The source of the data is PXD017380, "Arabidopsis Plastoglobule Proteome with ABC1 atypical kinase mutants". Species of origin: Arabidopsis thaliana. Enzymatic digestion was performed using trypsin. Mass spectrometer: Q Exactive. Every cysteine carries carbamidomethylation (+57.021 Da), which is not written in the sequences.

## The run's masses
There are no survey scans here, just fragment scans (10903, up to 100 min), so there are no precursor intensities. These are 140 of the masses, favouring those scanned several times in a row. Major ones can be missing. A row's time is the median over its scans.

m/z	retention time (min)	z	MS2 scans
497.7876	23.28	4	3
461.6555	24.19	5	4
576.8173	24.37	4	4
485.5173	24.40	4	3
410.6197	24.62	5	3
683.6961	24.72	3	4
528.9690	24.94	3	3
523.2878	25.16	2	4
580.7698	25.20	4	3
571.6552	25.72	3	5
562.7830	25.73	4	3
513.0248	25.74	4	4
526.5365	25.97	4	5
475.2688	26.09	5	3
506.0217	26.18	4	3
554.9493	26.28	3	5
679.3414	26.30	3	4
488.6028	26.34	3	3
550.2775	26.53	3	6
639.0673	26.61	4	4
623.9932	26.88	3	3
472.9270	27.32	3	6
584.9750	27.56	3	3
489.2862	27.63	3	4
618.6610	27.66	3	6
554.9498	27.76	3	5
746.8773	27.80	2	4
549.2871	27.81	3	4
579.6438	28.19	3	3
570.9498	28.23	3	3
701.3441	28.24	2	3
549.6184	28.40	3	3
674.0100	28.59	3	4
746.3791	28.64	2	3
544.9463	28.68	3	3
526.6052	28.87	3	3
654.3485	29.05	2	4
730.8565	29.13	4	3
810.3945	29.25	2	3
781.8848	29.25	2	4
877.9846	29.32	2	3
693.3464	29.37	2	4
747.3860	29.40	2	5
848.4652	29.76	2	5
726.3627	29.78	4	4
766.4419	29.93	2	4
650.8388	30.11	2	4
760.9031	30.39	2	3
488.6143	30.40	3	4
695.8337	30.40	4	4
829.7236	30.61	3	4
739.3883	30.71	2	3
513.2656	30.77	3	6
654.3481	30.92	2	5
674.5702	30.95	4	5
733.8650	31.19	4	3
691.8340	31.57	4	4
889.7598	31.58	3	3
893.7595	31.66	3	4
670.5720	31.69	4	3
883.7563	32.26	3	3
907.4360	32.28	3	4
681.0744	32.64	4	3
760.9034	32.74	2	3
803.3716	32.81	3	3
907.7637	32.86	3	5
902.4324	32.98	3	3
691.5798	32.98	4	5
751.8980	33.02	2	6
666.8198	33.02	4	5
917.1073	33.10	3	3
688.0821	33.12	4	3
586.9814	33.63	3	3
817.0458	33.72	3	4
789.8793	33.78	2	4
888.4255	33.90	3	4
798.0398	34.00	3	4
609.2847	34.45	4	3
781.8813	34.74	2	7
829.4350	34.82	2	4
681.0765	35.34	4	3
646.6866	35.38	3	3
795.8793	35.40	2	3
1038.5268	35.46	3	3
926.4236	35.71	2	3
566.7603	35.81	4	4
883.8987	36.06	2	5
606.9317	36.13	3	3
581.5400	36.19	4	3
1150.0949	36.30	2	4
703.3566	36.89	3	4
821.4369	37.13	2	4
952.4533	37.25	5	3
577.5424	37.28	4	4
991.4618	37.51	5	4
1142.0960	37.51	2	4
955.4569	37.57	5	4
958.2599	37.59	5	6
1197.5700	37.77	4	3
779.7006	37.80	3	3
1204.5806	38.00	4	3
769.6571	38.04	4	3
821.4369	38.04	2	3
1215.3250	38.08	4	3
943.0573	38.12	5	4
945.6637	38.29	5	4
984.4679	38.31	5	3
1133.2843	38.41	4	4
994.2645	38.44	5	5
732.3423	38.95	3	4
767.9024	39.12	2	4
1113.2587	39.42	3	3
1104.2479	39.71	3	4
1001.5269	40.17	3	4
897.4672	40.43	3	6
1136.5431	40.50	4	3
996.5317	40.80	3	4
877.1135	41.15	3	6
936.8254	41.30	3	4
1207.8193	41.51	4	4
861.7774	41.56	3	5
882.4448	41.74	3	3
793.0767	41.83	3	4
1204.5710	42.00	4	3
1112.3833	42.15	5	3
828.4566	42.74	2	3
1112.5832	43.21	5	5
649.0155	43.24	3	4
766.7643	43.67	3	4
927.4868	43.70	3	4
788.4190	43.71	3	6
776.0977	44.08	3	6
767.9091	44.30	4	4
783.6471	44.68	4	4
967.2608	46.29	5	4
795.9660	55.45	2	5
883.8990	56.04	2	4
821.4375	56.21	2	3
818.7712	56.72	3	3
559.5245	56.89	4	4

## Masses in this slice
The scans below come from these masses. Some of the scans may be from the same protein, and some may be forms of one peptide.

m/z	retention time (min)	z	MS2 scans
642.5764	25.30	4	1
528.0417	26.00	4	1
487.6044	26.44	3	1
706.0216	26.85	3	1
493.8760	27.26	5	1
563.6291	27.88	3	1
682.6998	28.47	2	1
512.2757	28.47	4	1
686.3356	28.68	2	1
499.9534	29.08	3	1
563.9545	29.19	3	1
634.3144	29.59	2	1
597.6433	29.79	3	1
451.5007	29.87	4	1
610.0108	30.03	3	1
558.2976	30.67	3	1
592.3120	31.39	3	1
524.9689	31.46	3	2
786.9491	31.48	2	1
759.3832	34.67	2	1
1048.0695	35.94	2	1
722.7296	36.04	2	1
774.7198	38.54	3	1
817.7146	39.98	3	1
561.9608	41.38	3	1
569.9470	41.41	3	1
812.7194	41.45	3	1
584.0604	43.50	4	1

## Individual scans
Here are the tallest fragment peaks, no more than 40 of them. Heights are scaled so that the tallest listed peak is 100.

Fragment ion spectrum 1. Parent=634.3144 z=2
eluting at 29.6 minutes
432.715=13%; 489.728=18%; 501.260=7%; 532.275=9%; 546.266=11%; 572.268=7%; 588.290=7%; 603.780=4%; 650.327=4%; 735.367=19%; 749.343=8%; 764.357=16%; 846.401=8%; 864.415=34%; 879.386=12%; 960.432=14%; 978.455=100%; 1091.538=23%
Peptide matches:
1) VDKSASFENISA (confidence 0.99)
Marked peaks: 978.455 b9, 864.415 b8, 1091.538 b10, 735.367 b7, 489.728 b9^2, 960.432 b9-H2O, 432.715 b8^2, 546.266 b10^2, 846.401 b8-H2O, 749.343 y7-H2O, 501.260 b5, 588.290 b6

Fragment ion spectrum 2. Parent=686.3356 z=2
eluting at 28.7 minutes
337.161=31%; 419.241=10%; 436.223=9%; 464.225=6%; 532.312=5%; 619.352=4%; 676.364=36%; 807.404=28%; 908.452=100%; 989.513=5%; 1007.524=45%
Peptide matches:
1) GSGYVTMGSINSAK (confidence 0.90)
Marked peaks: 908.452 y9, 1007.524 y10, 676.364 y7, 807.404 y8, 989.513 y10-H2O, 532.312 y5, 619.352 y6

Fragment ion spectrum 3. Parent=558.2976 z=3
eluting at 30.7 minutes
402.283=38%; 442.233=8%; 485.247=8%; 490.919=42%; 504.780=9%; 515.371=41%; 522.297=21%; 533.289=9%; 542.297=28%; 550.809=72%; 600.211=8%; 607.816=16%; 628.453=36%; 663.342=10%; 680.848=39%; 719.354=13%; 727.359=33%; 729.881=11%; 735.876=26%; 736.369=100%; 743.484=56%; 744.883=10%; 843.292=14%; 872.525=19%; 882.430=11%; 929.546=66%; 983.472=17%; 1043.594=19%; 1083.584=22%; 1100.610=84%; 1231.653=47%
Peptide matches:
1) ALQEMGNGEDLLVKR (confidence 0.99)
Marked peaks: 736.369 y13-NH3^2, 1100.610 y10, 550.809 y10^2, 929.546 y8, 743.484 y6, 1231.653 y11, 515.371 y4, 680.848 y12^2, 402.283 y3, 628.453 y5, 542.297 y10-NH3^2, 735.876 y13-H2O^2, 1083.584 y10-NH3, 522.297 y9^2, 872.525 y7, 1043.594 y9, 607.816 y11-NH3^2, 744.883 y13^2, 442.233 b4

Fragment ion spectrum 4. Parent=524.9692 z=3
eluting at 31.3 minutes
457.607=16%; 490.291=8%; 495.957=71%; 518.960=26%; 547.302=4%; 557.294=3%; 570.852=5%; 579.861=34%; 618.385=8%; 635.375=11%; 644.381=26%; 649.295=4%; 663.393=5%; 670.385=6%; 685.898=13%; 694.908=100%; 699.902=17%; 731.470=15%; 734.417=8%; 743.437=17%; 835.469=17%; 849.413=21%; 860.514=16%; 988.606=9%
Peptide matches:
1) SPTEGLKELEKLTK (confidence 0.99)
Marked peaks: 694.908 y12^2, 495.957 y13^3, 579.861 y10^2, 644.381 y11^2, 518.960 precursor-H2O^3, 743.437 y13^2, 860.514 y7, 731.470 y6, 685.898 y12-H2O^2, 635.375 y11-H2O^2, 988.606 y8, 618.385 y5, 570.852 y10-H2O^2

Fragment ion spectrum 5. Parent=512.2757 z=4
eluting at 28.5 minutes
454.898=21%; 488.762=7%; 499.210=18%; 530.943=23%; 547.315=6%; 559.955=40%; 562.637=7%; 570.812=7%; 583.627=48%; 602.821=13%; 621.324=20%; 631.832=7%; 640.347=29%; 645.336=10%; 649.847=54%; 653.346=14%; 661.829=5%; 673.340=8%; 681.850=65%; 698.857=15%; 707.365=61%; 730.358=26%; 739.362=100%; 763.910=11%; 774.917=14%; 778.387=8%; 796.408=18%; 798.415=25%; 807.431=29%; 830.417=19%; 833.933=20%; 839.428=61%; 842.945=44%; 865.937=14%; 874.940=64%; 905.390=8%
Peptide matches:
1) IAIASLDGTEVGGREM[+15.9949]RVR (confidence 0.99)
Marked peaks: 739.362 y13^2, 681.850 y12^2, 874.940 y16^2, 707.365 y13-CH4SO^2, 839.428 y15^2, 583.627 y16^3, 842.945 y16-CH4SO^2, 559.955 y15^3, 730.358 y13-H2O^2, 530.943 y14^3, 454.898 y12^3, 621.324 y17^3, 830.417 y15-H2O^2, 865.937 y16-H2O^2, 653.346 y11^2, 602.821 y10^2, 673.340 y12-NH3^2, 488.762 y8^2

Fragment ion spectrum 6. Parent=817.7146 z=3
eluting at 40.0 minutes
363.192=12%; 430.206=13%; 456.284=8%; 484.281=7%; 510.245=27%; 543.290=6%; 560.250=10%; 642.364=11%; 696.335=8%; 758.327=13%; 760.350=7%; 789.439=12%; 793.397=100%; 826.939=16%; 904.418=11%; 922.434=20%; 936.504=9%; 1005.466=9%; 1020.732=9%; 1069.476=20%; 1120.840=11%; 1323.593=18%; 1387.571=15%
Peptide matches:
1) WKDLVFFQNGM[+15.9949]M[+15.9949]EPWFESK (confidence 0.99)
Marked peaks: 793.397 y6, 1069.476 y8, 922.434 y7, 1387.571 y11, 430.206 b3, 758.327 y12^2, 789.439 b6, 363.192 y3, 642.364 b5, 904.418 y7-H2O, 560.250 EPWF internal, 936.504 b7, 696.335 y5, 456.284 KDLV internal, 543.290 b4

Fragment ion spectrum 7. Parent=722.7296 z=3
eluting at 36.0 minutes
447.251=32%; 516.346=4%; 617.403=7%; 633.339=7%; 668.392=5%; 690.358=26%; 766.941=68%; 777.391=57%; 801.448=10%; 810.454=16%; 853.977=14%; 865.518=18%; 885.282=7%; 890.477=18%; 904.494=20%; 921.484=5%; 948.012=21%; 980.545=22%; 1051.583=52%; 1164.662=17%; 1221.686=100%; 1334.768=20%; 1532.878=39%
Peptide matches:
1) ASLSTSSPTLGLADTFTQLKK (confidence 0.99)
Marked peaks: 1221.686 y11, 766.941 y14^2, 1051.583 y9, 1532.878 y14, 980.545 y8, 948.012 y18^2, 904.494 y17^2, 1334.768 y12, 865.518 y7, 1164.662 y10, 810.454 y15^2, 853.977 y16^2, 801.448 y15-H2O^2, 617.403 y5, 516.346 y4

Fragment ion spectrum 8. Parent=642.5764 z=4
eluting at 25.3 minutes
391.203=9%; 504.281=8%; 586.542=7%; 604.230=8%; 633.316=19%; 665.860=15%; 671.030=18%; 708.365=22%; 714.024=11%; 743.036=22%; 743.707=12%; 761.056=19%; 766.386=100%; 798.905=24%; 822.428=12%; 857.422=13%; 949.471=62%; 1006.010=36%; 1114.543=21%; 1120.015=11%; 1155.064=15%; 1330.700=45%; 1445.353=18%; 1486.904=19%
Peptide matches:
1) NGVASQLSVDHEPSKEQKEIESR (confidence 0.90)
Marked peaks: 766.386 y20^3, 949.471 y16^2, 1330.700 y11, 1006.010 y17^2, 798.905 y13^2, 633.316 y5, 665.860 y11^2, 504.281 y4

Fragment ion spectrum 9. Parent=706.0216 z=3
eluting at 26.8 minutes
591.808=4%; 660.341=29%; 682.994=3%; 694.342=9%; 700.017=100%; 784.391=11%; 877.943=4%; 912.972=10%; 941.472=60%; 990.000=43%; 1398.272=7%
Peptide matches:
1) HPGASVGTVEKEYRDEVSR (confidence 0.60)
2) something else (confidence 0.40)
Marked peaks: 700.017 precursor-H2O^3, 941.472 y17^2, 990.000 y18^2, 784.391 y13^2, 912.972 y16^2

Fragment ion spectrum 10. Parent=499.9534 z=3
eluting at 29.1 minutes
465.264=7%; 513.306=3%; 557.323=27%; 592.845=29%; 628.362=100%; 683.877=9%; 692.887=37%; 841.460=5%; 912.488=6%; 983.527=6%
Peptide matches:
1) LEAALAATEIRSPR (confidence 0.90)
Marked peaks: 628.362 y12^2, 692.887 y13^2, 592.845 y11^2, 557.323 y10^2, 683.877 y13-H2O^2, 465.264 y8^2, 912.488 y8-NH3, 841.460 y7-NH3

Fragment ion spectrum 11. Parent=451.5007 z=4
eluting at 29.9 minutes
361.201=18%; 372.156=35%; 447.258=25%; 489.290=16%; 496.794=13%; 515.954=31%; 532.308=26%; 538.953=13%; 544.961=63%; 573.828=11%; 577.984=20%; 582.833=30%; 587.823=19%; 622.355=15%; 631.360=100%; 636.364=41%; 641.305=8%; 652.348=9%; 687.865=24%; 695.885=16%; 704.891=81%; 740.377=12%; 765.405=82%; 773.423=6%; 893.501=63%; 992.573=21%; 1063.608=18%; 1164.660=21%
Peptide matches:
1) AVSHFPTAVKEFKWR (confidence 0.99)
Marked peaks: 631.360 y10^2, 765.405 y5, 704.891 y11^2, 544.961 y13^3, 893.501 y6, 636.364 y4, 515.954 y12^3, 582.833 y9^2, 532.308 y8^2, 447.258 y6^2, 1164.660 y9, 992.573 y7, 577.984 y14^3, 1063.608 y8, 361.201 y2, 695.885 y11-H2O^2, 489.290 y3, 622.355 y10-H2O^2, 496.794 y7^2, 740.377 b7, 573.828 y9-H2O^2, 773.423 y12^2

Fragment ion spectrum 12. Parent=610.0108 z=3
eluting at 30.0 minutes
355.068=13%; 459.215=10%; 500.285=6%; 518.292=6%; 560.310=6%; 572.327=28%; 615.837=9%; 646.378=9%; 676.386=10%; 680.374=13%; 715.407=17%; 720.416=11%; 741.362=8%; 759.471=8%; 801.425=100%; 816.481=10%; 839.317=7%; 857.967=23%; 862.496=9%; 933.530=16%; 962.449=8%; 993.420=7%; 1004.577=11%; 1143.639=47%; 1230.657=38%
Peptide matches:
1) LLGDAKSPTEGLKELEK (confidence 0.99)
Marked peaks: 801.425 y15^2, 1143.639 y10, 1230.657 y11, 572.327 y10^2, 857.967 y16^2, 715.407 y13^2, 816.481 y7, 615.837 y11^2, 646.378 y5, 759.471 y6, 500.285 y4-H2O, 518.292 y4

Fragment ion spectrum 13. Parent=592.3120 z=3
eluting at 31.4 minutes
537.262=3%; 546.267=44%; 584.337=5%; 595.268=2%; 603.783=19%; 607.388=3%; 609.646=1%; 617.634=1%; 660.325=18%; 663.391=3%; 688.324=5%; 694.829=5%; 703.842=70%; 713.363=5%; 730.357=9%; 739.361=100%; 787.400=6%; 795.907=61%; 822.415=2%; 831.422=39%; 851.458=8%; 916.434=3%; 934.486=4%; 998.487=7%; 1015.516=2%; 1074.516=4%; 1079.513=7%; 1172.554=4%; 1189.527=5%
Compared with scan 5, the neutral mass is about 271.16 Da lighter. Shifted by that mass, divided by the ion's charge: that scan's y12^2 to 546.267 (y10^2 here), y13^2 to 603.783 (y11^2 here), y15^2 to 703.842 (y13^2 here), y16^2 to 739.361 (y14^2 here).
Peptide matches:
1) IAIASLDGTEVGGREMR (confidence 0.90)
Marked peaks: 739.361 y14^2, 703.842 y13^2, 795.907 y15^2, 546.267 y10^2, 831.422 y16^2, 603.783 y11^2, 660.325 y12^2, 730.357 y14-H2O^2, 787.400 y7-NH3, 688.324 y6-NH3, 1189.527 y11-NH3, 916.434 y8-NH3, 537.262 y10-H2O^2, 822.415 y16-H2O^2, 595.268 y11-NH3^2

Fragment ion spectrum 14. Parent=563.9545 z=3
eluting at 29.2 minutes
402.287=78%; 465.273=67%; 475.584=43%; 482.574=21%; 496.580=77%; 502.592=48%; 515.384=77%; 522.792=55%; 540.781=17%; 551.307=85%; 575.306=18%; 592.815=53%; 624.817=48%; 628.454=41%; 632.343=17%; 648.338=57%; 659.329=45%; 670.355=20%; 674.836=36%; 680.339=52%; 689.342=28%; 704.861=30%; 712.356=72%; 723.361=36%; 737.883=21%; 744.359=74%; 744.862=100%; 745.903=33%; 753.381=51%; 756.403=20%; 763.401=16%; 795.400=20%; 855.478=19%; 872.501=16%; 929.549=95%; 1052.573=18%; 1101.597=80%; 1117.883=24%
Against scan 3, this peptide measures about 16.97 Da heavier. Shared peaks include that scan's y3, y5 and y8. Moved by the same mass, divided by the ion's charge: that scan's y12^2 to 689.342, y13^2 to 753.381.
Peptide matches:
1) ALQEM[+15.9949]GN[+0.9840]GEDLLVKR (confidence 0.99)
Marked peaks: 744.862 y13-NH3^2, 929.549 y8, 551.307 y10^2, 1101.597 y10, 402.287 y3, 744.359 y13-H2O^2, 465.273 y8^2, 522.792 y9^2, 680.339 y12-H2O^2, 753.381 y13^2, 624.817 y11^2, 628.454 y5, 689.342 y12^2

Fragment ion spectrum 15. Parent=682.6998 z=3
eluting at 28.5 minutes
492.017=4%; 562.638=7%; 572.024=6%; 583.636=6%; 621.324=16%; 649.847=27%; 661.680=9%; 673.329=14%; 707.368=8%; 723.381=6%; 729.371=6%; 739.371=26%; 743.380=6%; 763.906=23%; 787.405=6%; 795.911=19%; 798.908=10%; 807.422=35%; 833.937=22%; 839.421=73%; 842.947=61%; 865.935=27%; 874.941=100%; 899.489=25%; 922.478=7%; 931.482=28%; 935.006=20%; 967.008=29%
Same neutral mass as scan 5, at another charge and at about the same time. Recurring here: that scan's y13^2, y15^2, y16^2 and y17^3.
Peptide matches:
1) IAIASLDGTEVGGREM[+15.9949]RVR (confidence 0.90)
Marked peaks: 874.941 y16^2, 839.421 y15^2, 842.947 y16-CH4SO^2, 807.422 y15-CH4SO^2, 967.008 y18^2, 931.482 y17^2, 865.935 y16-H2O^2, 739.371 y13^2, 899.489 y17-CH4SO^2, 763.906 y14-CH4SO^2, 935.006 y18-CH4SO^2, 795.911 y14^2, 621.324 y17^3, 673.329 y12-NH3^2, 707.368 y13-CH4SO^2, 922.478 y17-H2O^2, 787.405 y14-NH3^2

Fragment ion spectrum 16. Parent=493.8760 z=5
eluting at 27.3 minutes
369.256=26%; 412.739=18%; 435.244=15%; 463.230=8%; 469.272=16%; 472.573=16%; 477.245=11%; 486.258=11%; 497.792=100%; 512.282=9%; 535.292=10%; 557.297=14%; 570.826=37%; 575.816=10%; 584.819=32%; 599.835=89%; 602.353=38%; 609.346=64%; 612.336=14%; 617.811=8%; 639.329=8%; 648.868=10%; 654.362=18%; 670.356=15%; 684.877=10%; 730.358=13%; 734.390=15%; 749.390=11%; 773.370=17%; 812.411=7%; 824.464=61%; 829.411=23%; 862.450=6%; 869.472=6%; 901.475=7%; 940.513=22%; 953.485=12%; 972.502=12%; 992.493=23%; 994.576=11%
Peptide matches:
1) DIKEATDKPVAVGFGISKPEHVK (confidence 0.99)
Marked peaks: 497.792 y9^2, 599.835 y11^2, 609.346 y5, 824.464 y7, 584.819 b11^2, 412.739 y7^2, 654.362 b13-NH3^2, 773.370 b7, 469.272 y8^2, 557.297 b5, 994.576 y9, 486.258 b4, 575.816 b11-H2O^2, 684.877 y13^2, 512.282 y4, 463.230 PEHV internal, 901.475 b8

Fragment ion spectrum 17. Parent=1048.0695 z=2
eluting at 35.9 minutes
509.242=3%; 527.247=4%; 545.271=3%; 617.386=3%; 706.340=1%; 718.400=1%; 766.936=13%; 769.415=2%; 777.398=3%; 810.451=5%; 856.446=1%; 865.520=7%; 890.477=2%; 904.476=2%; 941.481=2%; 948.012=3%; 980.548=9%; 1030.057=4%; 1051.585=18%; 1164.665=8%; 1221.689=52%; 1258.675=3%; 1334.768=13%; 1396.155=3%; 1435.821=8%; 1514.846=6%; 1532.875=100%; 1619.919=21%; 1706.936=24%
Relative to scan 7, the neutral mass is about 71.04 Da lighter. Shared peaks include that scan's y10, y11, y12, y14, y14^2, y15^2, y17^2 and y18^2.
Peptide matches:
1) SLSTSSPTLGLADTFTQLKK (confidence 0.99)
Marked peaks: 1532.875 y14, 1221.689 y11, 1706.936 y16, 1619.919 y15, 1051.585 y9, 1334.768 y12, 766.936 y14^2, 980.548 y8, 1435.821 y13, 1164.665 y10, 865.520 y7, 1514.846 y14-H2O, 810.451 y15^2, 948.012 y18^2, 617.386 y5, 904.476 y17^2, 856.446 b9-H2O, 718.400 y13^2

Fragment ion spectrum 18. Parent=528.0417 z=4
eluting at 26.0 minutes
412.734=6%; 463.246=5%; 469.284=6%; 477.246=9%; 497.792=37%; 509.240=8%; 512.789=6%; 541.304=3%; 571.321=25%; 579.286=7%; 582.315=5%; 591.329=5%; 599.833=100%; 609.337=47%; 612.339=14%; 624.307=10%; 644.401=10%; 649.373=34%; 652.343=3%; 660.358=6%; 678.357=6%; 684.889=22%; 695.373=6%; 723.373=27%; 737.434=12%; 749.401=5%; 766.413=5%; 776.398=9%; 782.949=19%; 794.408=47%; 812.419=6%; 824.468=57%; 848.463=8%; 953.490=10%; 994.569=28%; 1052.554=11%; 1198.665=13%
Against scan 16, this peptide measures about 356.21 Da lighter. The peaks in common include scan 16's y5, y7, y7^2, y8^2, y9, y9^2, y11^2 and y13^2.
Peptide matches:
1) EATDKPVAVGFGISKPEHVK (confidence 0.99)
Marked peaks: 599.833 y11^2, 824.468 y7, 794.408 b8-H2O, 609.337 y5, 497.792 y9^2, 649.373 y12^2, 994.569 y9, 723.373 b7-H2O, 571.321 y10^2, 684.889 y13^2, 782.949 y15^2, 1198.665 y11, 737.434 y6, 624.307 b6-H2O, 412.734 y7^2, 812.419 b8, 678.357 b14-NH3^2, 469.284 y8^2, 591.329 y5-H2O

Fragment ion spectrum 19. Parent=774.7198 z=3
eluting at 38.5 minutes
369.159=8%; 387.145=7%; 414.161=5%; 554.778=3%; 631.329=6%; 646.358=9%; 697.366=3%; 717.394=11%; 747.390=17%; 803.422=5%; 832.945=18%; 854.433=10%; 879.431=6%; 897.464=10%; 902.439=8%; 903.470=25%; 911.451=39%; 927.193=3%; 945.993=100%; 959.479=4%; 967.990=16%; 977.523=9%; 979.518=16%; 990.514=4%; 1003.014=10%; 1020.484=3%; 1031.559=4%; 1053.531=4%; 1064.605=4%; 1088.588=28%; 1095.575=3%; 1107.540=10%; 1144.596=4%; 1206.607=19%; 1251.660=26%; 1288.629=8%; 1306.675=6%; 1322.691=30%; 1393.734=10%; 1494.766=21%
Peptide matches:
1) TDTNPEGLTAAYGKWASEIAAR (confidence 0.99)
Marked peaks: 945.993 y18^2, 1322.691 y12, 1088.588 y10, 1251.660 y11, 903.470 y8, 1494.766 y14, 832.945 y16^2, 717.394 y7, 1003.014 y19^2, 1393.734 y13, 897.464 y17^2, 646.358 y6, 414.161 b4-H2O, 1053.531 y20^2, 1031.559 y9, 697.366 y13^2

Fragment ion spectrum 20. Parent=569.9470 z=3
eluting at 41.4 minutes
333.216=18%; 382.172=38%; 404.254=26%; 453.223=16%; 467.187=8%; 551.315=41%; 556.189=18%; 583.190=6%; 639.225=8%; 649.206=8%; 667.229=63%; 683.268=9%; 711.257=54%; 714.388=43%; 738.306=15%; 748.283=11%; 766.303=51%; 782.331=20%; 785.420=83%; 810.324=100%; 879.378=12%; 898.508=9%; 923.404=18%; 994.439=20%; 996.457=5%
Peptide matches:
1) GLGDTDQVLAYFAVSK plus an aluminium ion in place of three protons (+23.958 Da), site not determined (confidence 0.90)
Marked peaks: 810.324 b8, 785.420 y7, 711.257 b7, 714.388 y6, 551.315 y5, 404.254 y4, 782.331 a8, 994.439 b10, 333.216 y3, 923.404 b9, 898.508 y8, 583.190 b6

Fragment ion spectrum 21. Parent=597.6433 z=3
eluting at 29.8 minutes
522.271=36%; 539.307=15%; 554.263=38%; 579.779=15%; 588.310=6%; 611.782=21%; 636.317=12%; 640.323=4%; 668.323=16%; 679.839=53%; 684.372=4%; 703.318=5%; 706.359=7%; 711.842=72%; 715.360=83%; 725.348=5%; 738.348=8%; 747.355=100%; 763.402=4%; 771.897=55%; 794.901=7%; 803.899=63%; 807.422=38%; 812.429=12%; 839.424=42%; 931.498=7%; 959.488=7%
Compared with scan 13, this peptide measures about 15.99 Da heavier. Moved by the same mass, divided by the ion's charge: that scan's y10^2 to 554.263, y11^2 to 611.782, y12^2 to 668.323, y13^2 to 711.842, y14^2 to 747.355.
Peptide matches:
1) IAIASLDGTEVGGREM[+15.9949]R (confidence 0.90)
Marked peaks: 747.355 y14^2, 715.360 y14-CH4SO^2, 711.842 y13^2, 803.899 y15^2, 771.897 y15-CH4SO^2, 679.839 y13-CH4SO^2, 839.424 y16^2, 554.263 y10^2, 807.422 y16-CH4SO^2, 522.271 y10-CH4SO^2, 611.782 y11^2, 668.323 y12^2, 579.779 y11-CH4SO^2, 738.348 y14-H2O^2, 794.901 y15-H2O^2

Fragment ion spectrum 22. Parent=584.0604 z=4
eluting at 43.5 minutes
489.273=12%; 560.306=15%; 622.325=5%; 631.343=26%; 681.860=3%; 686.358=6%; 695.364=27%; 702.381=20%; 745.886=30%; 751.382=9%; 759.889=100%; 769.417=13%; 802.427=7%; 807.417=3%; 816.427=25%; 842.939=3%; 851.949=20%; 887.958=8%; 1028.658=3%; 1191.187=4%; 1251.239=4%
Peptide matches:
1) EYRDEVSRLIQELAAAAAAEK (confidence 0.90)
Marked peaks: 759.889 b12^2, 695.364 b11^2, 631.343 y7, 816.427 b13^2, 702.381 y8, 851.949 b14^2, 560.306 y6, 489.273 y5, 751.382 b12-NH3^2, 686.358 b11-H2O^2, 622.325 b10-H2O^2, 842.939 b14-H2O^2, 807.417 b13-H2O^2

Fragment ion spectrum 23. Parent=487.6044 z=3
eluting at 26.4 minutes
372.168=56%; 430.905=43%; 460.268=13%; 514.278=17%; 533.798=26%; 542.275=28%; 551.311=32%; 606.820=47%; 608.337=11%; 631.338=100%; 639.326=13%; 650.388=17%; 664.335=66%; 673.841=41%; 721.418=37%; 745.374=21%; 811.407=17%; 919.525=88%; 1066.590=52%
Compared with scan 11, the neutral mass is about 342.18 Da lighter. Moved by the same mass, divided by the ion's charge: scan 11's y6 to 551.311 (y4 here), y7 to 650.388 (y5 here), y8 to 721.418 (y6 here), y10^2 to 460.268 (y8^2 here), y11^2 to 533.798 (y9^2 here).
Peptide matches:
1) AVSHFPTAVKEFK (confidence 0.99)
Marked peaks: 919.525 y8, 372.168 SHF internal, 1066.590 y9, 721.418 y6, 551.311 y4, 542.275 b5, 533.798 y9^2, 811.407 b8, 650.388 y5, 514.278 a5, 460.268 y8^2, 639.326 b6

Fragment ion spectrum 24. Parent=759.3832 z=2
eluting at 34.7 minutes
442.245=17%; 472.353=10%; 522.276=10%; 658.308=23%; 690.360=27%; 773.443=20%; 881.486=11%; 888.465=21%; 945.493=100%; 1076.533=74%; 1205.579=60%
Compared with scan 3, this peptide measures about 155.12 Da lighter. Moved by the same mass: that scan's y9 to 888.465 (y8 here), y10 to 945.493 (y9 here), y11 to 1076.533 (y10 here).
Peptide matches:
1) ALQEMGN[+0.9840]GEDLLVK (confidence 0.90)
Marked peaks: 945.493 y9, 1076.533 y10, 1205.579 y11, 888.465 y8, 773.443 y7, 472.353 y4

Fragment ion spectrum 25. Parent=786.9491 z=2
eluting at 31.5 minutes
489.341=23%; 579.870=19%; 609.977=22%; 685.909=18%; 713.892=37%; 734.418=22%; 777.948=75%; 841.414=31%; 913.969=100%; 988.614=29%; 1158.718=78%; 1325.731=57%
Peptide matches:
1) SPTEGLKELEKLTK (confidence 0.90)
Marked peaks: 1158.718 y10, 777.948 precursor-H2O^2, 1325.731 b12, 713.892 b13^2, 988.614 y8, 489.341 y4, 734.418 y13-H2O^2, 579.870 y10^2, 685.909 y12-H2O^2

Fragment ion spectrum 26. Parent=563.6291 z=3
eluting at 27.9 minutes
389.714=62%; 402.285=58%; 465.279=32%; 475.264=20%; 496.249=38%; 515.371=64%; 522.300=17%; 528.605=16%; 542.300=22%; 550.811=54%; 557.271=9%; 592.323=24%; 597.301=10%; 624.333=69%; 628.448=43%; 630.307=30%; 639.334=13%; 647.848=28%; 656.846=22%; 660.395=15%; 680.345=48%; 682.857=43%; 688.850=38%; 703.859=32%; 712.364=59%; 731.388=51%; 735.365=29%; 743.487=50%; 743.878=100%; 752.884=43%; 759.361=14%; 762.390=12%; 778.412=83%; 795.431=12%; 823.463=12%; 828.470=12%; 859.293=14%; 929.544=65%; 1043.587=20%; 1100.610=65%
Compared with scan 14, this peptide measures about 0.98 Da lighter. Shared peaks include scan 14's y3, y5, y8 and y8^2. Moved by the same mass, divided by the ion's charge: scan 14's y9^2 to 522.300, y10 to 1100.610, y10^2 to 550.811, y11^2 to 624.333, y12^2 to 688.850.
Peptide matches:
1) ALQEM[+15.9949]GNGEDLLVKR (confidence 0.99)
Marked peaks: 743.878 y13-H2O^2, 624.333 y11^2, 1100.610 y10, 929.544 y8, 515.371 y4, 402.285 y3, 550.811 y10^2, 743.487 y6, 680.345 y12-NH3^2, 628.448 y5, 752.884 y13^2, 688.850 y12^2, 465.279 y8^2, 542.300 y10-NH3^2, 1043.587 y9, 522.300 y9^2

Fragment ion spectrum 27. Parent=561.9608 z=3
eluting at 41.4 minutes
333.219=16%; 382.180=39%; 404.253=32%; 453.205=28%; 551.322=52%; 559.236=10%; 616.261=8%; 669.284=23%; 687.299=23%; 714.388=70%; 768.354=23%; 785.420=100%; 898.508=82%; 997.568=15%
Against scan 20, the neutral mass is about 23.96 Da lighter. Recurring here: that scan's y3, y4, y5, y6, y7 and y8. Moved by the same mass: scan 20's b6 to 559.236, b7 to 687.299.
Peptide matches:
1) GLGDTDQVLAYFAVSK (confidence 0.99)
Marked peaks: 785.420 y7, 898.508 y8, 714.388 y6, 551.322 y5, 382.180 AYF internal, 404.253 y4, 687.299 b7, 768.354 b8-H2O, 669.284 b7-H2O, 333.219 y3, 997.568 y9, 559.236 b6

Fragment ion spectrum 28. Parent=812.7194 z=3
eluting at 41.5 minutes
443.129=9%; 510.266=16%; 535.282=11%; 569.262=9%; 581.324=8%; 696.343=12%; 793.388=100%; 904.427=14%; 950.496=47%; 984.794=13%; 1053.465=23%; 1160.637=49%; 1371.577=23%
Peptide matches:
1) WKDLVFFQNGM[+15.9949]MEPWFESK with an M+1 precursor (confidence 0.70)
2) WKDLVFFQNGMM[+15.9949]EPWFESK with an M+1 precursor (confidence 0.15)
3) W[+15.9949]KDLVFFQNGMMEPWFESK with an M+1 precursor (confidence 0.05)
The fragments leave the site open.
Marked peaks (best match): 793.388 y6, 1371.577 y11, 1053.465 y8, 510.266 y4, 904.427 y7-H2O, 696.343 y5

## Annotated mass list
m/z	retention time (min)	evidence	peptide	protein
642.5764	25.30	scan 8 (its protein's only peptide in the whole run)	NGVASQLSVDHEPSKEQKEIESR	PPC3-1.2 (rests on one peptide)
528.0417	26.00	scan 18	EATDKPVAVGFGISKPEHVK	TSA1
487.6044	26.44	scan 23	AVSHFPTAVKEFK	Nuclear protein (A0A178WL48)
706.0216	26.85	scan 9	HPGASVGTVEKEYRDEVSR (uncertain)	Nuclear protein (A0A178WL48), if the peptide is right
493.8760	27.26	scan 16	DIKEATDKPVAVGFGISKPEHVK	TSA1
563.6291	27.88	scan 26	ALQEM[+15.9949]GNGEDLLVKR	Nuclear protein (A0A178WL48)
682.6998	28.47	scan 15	IAIASLDGTEVGGREM[+15.9949]RVR	Pyruvate dehydrogenase E1 component subunit alpha (A0A7G2DRX4)
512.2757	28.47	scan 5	IAIASLDGTEVGGREM[+15.9949]RVR	Pyruvate dehydrogenase E1 component subunit alpha (A0A7G2DRX4)
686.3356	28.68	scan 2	GSGYVTMGSINSAK	Pyruvate dehydrogenase E1 component subunit alpha (A0A7G2DRX4)
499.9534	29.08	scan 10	LEAALAATEIRSPR	hypothetical protein (A0A5S9X2M9)
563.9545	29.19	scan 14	ALQEM[+15.9949]GN[+0.9840]GEDLLVKR	Nuclear protein (A0A178WL48)
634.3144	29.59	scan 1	VDKSASFENISA	hypothetical protein (A0A5S9X2M9)
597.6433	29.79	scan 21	IAIASLDGTEVGGREM[+15.9949]R	Pyruvate dehydrogenase E1 component subunit alpha (A0A7G2DRX4)
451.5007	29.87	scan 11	AVSHFPTAVKEFKWR	Nuclear protein (A0A178WL48)
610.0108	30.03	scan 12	LLGDAKSPTEGLKELEK	TSA1
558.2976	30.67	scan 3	ALQEMGNGEDLLVKR	Nuclear protein (A0A178WL48)
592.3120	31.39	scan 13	IAIASLDGTEVGGREMR	Pyruvate dehydrogenase E1 component subunit alpha (A0A7G2DRX4)
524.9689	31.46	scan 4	SPTEGLKELEKLTK	TSA1
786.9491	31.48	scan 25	SPTEGLKELEKLTK	TSA1
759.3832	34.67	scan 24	ALQEMGN[+0.9840]GEDLLVK	Nuclear protein (A0A178WL48)
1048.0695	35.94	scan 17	SLSTSSPTLGLADTFTQLKK	TSA1
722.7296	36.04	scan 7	ASLSTSSPTLGLADTFTQLKK	TSA1
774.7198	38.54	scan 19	TDTNPEGLTAAYGKWASEIAAR	Nuclear protein (A0A178WL48)
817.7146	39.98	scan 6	WKDLVFFQNGM[+15.9949]M[+15.9949]EPWFESK	Nuclear protein (A0A178WL48)
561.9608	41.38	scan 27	GLGDTDQVLAYFAVSK	Nuclear protein (A0A178WL48)
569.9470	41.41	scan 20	GLGDTDQVLAYFAVSK with an aluminium ion in place of three protons (+23.958 Da) (unlocalised)	Nuclear protein (A0A178WL48)
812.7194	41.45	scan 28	WKDLVFFQNGM[+15.9949]MEPWFESK with an M+1 precursor (site uncertain)	Nuclear protein (A0A178WL48)
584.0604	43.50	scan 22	EYRDEVSRLIQELAAAAAAEK	Nuclear protein (A0A178WL48)

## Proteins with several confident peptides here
- Scans 1 and 10: 2 peptides of hypothetical protein (AN1_LOCUS9423, A0A5S9X2M9). These scans cover residues 306-319 and 382-393 of its 393 residues.
- Scans 2, 5, 13, 15 and 21: 3 peptides of Pyruvate dehydrogenase E1 component subunit alpha (AT9943_LOCUS7, A0A7G2DRX4). These scans cover residues 692-724 of its 835 residues.
- Scans 3, 6, 11, 14, 19, 20, 22, 23, 24, 26, 27 and 28: 8 peptides of Nuclear protein (At1g16080, A0A178WL48). These scans cover residues 68-82, 115-149, 159-180, 228-248 and 266-280 of its 313 residues. Scan 9 may belong here too.
- Scans 4, 7, 12, 16, 17, 18 and 25: 6 peptides of Tryptophan synthase alpha chain, chloroplastic (TSA1, Q42529). These scans cover residues 40-60, 245-267 and 286-305 of its 312 residues.